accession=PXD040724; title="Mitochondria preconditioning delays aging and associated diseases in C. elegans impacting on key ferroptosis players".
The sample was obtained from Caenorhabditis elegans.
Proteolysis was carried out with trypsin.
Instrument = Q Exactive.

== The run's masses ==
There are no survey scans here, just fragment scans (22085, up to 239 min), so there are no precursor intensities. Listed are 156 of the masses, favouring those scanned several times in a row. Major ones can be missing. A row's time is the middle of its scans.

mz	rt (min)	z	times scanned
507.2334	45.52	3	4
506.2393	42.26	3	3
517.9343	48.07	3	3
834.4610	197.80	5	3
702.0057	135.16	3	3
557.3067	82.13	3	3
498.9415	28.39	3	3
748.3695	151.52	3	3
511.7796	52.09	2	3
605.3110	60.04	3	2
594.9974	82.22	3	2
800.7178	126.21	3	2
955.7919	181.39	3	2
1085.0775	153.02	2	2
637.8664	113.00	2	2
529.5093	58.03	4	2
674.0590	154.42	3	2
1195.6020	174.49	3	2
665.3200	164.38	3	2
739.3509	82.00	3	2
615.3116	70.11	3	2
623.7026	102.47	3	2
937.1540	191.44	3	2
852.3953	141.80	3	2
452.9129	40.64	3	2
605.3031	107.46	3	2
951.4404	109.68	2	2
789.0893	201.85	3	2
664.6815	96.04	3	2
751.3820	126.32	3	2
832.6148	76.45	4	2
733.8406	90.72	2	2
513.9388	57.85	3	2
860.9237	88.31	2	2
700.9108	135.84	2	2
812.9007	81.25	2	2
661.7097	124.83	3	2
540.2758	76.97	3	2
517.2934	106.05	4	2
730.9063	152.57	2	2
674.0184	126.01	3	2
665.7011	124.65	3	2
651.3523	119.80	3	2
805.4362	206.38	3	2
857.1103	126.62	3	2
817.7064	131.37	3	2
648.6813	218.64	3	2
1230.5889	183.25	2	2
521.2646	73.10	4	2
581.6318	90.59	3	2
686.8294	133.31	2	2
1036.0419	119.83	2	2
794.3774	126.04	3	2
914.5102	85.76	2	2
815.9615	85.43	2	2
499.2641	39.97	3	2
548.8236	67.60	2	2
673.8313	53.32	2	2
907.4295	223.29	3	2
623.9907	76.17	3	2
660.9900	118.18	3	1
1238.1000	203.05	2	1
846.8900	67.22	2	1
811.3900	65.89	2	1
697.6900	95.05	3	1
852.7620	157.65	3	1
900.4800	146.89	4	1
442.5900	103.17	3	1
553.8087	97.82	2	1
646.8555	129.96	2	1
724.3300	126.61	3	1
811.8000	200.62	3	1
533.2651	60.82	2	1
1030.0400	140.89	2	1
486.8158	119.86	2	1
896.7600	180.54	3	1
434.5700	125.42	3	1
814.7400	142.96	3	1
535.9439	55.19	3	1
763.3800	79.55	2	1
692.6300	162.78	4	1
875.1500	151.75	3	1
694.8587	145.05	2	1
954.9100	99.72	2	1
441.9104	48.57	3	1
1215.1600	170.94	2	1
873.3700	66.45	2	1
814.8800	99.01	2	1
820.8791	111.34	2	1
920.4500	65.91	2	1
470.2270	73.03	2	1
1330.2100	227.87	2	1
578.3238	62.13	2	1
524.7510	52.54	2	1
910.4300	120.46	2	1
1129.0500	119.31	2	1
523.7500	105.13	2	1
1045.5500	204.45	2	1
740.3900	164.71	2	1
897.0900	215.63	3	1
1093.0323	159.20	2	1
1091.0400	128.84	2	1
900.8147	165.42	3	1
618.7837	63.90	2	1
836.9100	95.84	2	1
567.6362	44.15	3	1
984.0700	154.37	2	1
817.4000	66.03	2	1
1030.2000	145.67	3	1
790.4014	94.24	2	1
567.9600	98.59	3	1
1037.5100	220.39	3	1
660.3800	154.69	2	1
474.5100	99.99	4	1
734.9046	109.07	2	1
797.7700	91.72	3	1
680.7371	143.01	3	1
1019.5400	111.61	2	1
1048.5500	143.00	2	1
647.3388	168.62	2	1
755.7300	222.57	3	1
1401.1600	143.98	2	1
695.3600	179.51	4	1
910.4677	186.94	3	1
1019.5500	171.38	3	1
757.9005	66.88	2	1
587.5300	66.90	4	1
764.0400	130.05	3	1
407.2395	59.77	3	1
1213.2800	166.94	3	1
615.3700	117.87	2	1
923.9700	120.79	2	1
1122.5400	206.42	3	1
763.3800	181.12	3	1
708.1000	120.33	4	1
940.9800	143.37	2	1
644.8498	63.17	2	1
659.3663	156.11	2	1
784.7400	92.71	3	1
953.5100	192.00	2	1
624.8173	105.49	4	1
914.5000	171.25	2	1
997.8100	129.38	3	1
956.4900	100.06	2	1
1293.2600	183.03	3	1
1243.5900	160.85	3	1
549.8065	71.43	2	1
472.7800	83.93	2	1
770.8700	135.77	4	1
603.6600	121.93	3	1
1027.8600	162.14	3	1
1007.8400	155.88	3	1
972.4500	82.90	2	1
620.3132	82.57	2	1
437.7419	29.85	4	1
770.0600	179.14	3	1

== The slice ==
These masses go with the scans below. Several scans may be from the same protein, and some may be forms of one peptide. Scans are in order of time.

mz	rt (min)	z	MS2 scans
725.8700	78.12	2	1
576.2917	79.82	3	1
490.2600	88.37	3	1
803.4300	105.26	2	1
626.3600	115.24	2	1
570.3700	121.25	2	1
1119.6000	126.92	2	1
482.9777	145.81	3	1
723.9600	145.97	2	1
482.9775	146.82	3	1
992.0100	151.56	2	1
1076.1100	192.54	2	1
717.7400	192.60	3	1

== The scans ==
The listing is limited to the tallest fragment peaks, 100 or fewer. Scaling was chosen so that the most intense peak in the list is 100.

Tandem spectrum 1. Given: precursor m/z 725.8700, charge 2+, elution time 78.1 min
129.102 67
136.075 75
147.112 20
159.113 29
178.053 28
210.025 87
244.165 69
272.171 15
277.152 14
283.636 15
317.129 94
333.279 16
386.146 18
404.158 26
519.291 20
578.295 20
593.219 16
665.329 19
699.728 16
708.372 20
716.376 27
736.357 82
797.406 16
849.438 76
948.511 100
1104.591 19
Peak identities: 147.112 y1 | 244.165 y2 | 578.295 y5 | 665.329 y6 | 736.357 y7 | 849.438 y8 | 948.511 y9 | 1104.591 y11 | 404.158 b4 | 129.102 y1-H2O | 386.146 b4-H2O | 159.113 a2 | 317.129 int VC(cam)G | 136.075 imm(Y)
Top hit: SVC(cam)GVVLASGNYPK - 0.99
Source protein: Trifunctional purine biosynthetic protein adenosine-3 (CELE_F38B6.4, Q20143)

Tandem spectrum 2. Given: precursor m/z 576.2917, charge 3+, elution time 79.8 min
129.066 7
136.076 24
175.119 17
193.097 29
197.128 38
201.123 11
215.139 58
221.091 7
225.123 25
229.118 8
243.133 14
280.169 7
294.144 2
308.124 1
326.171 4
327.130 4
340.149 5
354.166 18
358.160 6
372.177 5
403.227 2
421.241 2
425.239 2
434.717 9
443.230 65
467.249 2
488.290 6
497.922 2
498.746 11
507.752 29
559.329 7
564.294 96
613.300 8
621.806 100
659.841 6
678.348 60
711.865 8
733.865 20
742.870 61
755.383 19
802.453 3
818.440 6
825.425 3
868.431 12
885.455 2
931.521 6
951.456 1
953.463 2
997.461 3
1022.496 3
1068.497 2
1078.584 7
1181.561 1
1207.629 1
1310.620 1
Peak identities: 175.119 y1 | 403.227 y3 | 559.329 y4 | 280.169 y4++ | 885.455 y7 | 443.230 y7++ | 507.752 y8++ | 564.294 y9++ | 621.806 y10++ | 678.348 y11++ | 742.870 y12++ | 243.133 b2 | 372.177 b3 | 868.431 y7-NH3 | 434.717 y7-NH3++ | 997.461 y8-NH3 | 498.746 y8-H2O++ | 733.865 y12-H2O++ | 225.123 b2-H2O | 354.166 b3-H2O | 467.249 b4-H2O | 215.139 a2 | 201.123 int LD-CO | 229.118 int LD | 327.130 int PND | 340.149 int ELD-H2O | 358.160 int ELD
Top hit: EIELDIEPNDRVER - 0.99
Source protein: Ubiquitin-like protein NEDD8 (ned-8, Q93725)
Likely co-fragmented peptide: GYSSQEFIDKSPMLK (3+, m/z 577.29): 221.091 b2 | 308.124 b3 | 488.290 y4 | 818.440 y7 | 931.521 y8

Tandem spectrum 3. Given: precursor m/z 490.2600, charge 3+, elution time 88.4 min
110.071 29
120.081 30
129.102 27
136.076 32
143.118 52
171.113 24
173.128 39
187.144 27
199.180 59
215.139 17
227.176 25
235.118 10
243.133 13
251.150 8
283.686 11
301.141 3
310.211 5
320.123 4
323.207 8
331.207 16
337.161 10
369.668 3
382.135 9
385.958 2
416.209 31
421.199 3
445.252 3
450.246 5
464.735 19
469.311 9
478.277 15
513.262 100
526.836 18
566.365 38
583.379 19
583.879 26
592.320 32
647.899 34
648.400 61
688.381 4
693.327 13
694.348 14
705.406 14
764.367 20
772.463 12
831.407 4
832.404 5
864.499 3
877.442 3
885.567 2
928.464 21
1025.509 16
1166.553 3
Peak identities: 331.207 y3 | 478.277 y4 | 592.320 y5 | 705.406 y6 | 337.161 b4 | 450.246 b5 | 693.327 b7 | 764.367 b8 | 877.442 b9 | 688.381 y6-NH3 | 110.071 imm(H) | 120.081 imm(F)
Top hit: GAHALQDALNFGVR - 0.99
Source protein: Trifunctional purine biosynthetic protein adenosine-3 (CELE_F38B6.4, Q20143)
Likely co-fragmented peptide: ILTIPPHLGYGER (3+, m/z 489.28): 227.176 b2 | 694.348 y6 | 831.407 y7 | 928.464 y8 | 1025.509 y9

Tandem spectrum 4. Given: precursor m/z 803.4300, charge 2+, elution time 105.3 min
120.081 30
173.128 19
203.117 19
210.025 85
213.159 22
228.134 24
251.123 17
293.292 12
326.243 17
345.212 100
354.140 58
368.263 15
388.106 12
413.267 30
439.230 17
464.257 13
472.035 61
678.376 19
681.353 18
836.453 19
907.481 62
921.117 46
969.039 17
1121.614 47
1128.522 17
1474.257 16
Peak identities: 345.212 y3 | 678.376 y6 | 836.453 y8 | 907.481 y9 | 1121.614 y11 | 354.140 b5-H2O | 681.353 b8-H2O | 228.134 int GGL
Top hit: EGAGGLTIAASYGIPTK - 0.90
Source protein: Trifunctional purine biosynthetic protein adenosine-3 (CELE_F38B6.4, Q20143)

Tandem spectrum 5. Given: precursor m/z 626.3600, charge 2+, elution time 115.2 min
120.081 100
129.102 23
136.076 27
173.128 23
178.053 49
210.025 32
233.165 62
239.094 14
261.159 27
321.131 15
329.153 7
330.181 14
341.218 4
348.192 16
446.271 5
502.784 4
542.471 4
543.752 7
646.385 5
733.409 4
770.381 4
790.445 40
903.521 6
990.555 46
Peak identities: no assignments
Top hit: no peptide assigned

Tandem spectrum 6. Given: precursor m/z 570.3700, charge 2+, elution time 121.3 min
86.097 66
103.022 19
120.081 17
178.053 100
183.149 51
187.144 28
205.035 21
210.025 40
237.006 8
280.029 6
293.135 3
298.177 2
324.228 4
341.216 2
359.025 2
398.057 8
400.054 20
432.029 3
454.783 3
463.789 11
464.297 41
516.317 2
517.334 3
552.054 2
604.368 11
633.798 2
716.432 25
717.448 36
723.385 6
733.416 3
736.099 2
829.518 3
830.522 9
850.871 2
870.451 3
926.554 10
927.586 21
Peak identities: 517.334 y5 | 604.368 y6 | 717.448 y7 | 927.586 y9 | 464.297 y9++ | 324.228 int LPL | 86.097 imm(L/I)
Top hit: VLPLLSTGLVK - 0.90
Source protein: Trifunctional purine biosynthetic protein adenosine-3 (CELE_F38B6.4, Q20143)

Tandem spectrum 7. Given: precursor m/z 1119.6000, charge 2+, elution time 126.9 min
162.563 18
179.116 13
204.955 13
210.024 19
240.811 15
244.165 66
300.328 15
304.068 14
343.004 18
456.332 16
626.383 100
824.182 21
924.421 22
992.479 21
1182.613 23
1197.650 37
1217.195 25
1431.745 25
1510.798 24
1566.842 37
Peak identities: 244.165 y2 | 626.383 y6 | 1197.650 y13 | 1566.842 y17
Top hit: LLESDLGPNTGGMGVVAPVSVPK picked at isotope +1 - 0.55
Source protein: Trifunctional purine biosynthetic protein adenosine-3 (CELE_F38B6.4, Q20143), if the peptide is right

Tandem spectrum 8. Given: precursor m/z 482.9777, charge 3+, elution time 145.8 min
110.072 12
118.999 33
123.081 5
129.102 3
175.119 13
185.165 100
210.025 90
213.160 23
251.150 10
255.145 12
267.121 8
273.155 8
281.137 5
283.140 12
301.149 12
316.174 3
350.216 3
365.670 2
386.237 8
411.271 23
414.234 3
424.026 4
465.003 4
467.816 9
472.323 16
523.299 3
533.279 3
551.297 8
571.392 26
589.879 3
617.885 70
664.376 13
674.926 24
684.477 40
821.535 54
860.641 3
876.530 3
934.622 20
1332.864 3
Peak identities: 175.119 y1 | 472.323 y4 | 571.392 y5 | 684.477 y6 | 821.535 y7 | 411.271 y7++ | 934.622 y8 | 467.816 y8++ | 617.885 y12++ | 213.160 b2 | 414.234 b5 | 876.530 b9 | 185.165 a2 | 386.237 a5 | 251.150 int LH | 301.149 int GGSV | 350.216 int VLH | 110.072 imm(H)
Top hit: VLGGSVLHLVLALR - 0.99
Source protein: Ubiquitin-like protein NEDD8 (ned-8, Q93725)

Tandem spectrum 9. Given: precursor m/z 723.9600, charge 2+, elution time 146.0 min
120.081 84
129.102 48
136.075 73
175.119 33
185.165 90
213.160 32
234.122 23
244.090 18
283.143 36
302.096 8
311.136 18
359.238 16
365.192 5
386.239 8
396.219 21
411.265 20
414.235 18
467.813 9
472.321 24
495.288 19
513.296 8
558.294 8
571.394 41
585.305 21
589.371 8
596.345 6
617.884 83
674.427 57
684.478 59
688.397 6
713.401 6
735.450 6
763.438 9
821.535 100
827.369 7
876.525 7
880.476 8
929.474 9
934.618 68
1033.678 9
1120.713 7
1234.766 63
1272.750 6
Same neutral mass as scan 8, at another charge and at about the same time. The peaks in common include scan 8's y4, y5, y6, y7, y7++, y8, y8++ and y12++.
Peak identities: 175.119 y1 | 359.238 y3 | 472.321 y4 | 571.394 y5 | 684.478 y6 | 821.535 y7 | 411.265 y7++ | 934.618 y8 | 467.813 y8++ | 1033.678 y9 | 1120.713 y10 | 589.371 y11++ | 1234.766 y12 | 617.884 y12++ | 674.427 y13++ | 213.160 b2 | 414.235 b5 | 513.296 b6 | 763.438 b8 | 876.525 b9 | 396.219 b5-H2O | 495.288 b6-H2O | 185.165 a2 | 386.239 a5 | 735.450 a8
Top hit: VLGGSVLHLVLALR - 0.99
Source protein: Ubiquitin-like protein NEDD8 (ned-8, Q93725)

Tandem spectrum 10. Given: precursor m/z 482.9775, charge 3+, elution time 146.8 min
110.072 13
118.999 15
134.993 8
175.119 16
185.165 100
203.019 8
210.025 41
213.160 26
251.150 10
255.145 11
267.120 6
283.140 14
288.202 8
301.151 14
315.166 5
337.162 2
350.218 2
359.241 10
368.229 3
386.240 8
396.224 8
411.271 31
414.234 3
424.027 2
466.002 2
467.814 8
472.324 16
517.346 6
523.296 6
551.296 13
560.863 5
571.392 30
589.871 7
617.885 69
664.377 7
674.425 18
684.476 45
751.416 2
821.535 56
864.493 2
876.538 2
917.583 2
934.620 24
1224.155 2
The same precursor as scan 8. Shared peaks include scan 8's y4, y5, y6, y7, y7++, y8, y8++ and y12++.
Peak identities: 175.119 y1 | 288.202 y2 | 359.241 y3 | 472.324 y4 | 571.392 y5 | 684.476 y6 | 821.535 y7 | 411.271 y7++ | 934.620 y8 | 467.814 y8++ | 517.346 y9++ | 560.863 y10++ | 617.885 y12++ | 674.425 y13++ | 213.160 b2 | 414.234 b5 | 876.538 b9 | 396.224 b5-H2O | 185.165 a2 | 386.240 a5 | 251.150 int LH | 301.151 int GGSV | 315.166 int LGGS | 350.218 int VLH | 110.072 imm(H)
Top hit: VLGGSVLHLVLALR - 0.99
Source protein: Ubiquitin-like protein NEDD8 (ned-8, Q93725)

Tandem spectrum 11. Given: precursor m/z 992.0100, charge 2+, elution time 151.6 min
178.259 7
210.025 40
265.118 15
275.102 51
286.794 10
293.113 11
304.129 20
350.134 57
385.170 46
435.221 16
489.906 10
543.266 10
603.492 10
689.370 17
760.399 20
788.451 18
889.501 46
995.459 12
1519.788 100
Peak identities: 689.370 y6 | 788.451 y7 | 889.501 y8 | 1519.788 y14 | 760.399 y14++ | 293.113 b2 | 350.134 b3 | 275.102 b2-H2O | 265.118 a2 | 385.170 int PTAD
Top hit: EYGLPTADFVTVSIENVK picked at isotope +1 - 0.90
Source protein: Trifunctional purine biosynthetic protein adenosine-3 (CELE_F38B6.4, Q20143)

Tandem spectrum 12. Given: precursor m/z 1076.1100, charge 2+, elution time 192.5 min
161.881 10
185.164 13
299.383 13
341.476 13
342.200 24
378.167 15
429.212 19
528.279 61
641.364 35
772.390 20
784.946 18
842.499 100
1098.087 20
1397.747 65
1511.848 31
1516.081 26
Peak identities: 842.499 y8 | 1397.747 y13 | 342.200 b3 | 528.279 b4 | 641.364 b5 | 185.164 a2 | 429.212 int EWL
Top hit: LVEWLINDVNLPSIVEAVK - 0.90
Source protein: Stromal interaction molecule 1 (stim-1, G5EF60)

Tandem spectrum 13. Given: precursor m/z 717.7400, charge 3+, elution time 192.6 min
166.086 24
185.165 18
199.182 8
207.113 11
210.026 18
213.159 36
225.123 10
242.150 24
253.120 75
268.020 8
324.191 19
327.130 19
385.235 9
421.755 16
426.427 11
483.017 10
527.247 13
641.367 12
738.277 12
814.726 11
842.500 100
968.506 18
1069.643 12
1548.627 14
Peak identities: 842.500 y8 | 421.755 y8++ | 1069.643 y10 | 213.159 b2 | 641.367 b5 | 324.191 b3-H2O | 185.165 a2
Top hit: LVEWLINDVNLPSIVEAVK - 0.60
Source protein: Stromal interaction molecule 1 (stim-1, G5EF60), if the peptide is right

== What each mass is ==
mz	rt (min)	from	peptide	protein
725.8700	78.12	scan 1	SVC(cam)GVVLASGNYPK	Trifunctional purine biosynthetic protein adenosine-3 (Q20143)
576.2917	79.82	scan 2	EIELDIEPNDRVER	ned-8
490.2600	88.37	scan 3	GAHALQDALNFGVR	Trifunctional purine biosynthetic protein adenosine-3 (Q20143)
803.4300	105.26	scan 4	EGAGGLTIAASYGIPTK	Trifunctional purine biosynthetic protein adenosine-3 (Q20143)
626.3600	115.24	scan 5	unlabelled	-
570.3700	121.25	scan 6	VLPLLSTGLVK	Trifunctional purine biosynthetic protein adenosine-3 (Q20143)
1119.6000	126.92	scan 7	LLESDLGPNTGGMGVVAPVSVPK picked at isotope +1 (uncertain)	Trifunctional purine biosynthetic protein adenosine-3 (Q20143), if the peptide is right
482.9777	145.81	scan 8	VLGGSVLHLVLALR	ned-8
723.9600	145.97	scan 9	VLGGSVLHLVLALR	ned-8
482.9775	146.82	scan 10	VLGGSVLHLVLALR	ned-8
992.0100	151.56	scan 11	EYGLPTADFVTVSIENVK picked at isotope +1	Trifunctional purine biosynthetic protein adenosine-3 (Q20143)
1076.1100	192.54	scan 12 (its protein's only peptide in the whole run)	LVEWLINDVNLPSIVEAVK	stim-1 (rests on one peptide)
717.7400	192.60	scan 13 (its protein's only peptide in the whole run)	LVEWLINDVNLPSIVEAVK (uncertain)	stim-1, if the peptide is right (rests on one peptide)

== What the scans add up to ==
- Scans 1, 3, 4, 6 and 11: 5 peptides of Trifunctional purine biosynthetic protein adenosine-3 (CELE_F38B6.4, Q20143). These scans cover residues 111-128, 326-339, 655-665, 824-840 and 901-914 of its 975 residues. Scan 7 may belong here too.
- Scans 2, 8, 9 and 10: 2 peptides of Ubiquitin-like protein NEDD8 (ned-8, Q93725). These scans cover residues 12-25 and 61-74 of its 77 residues.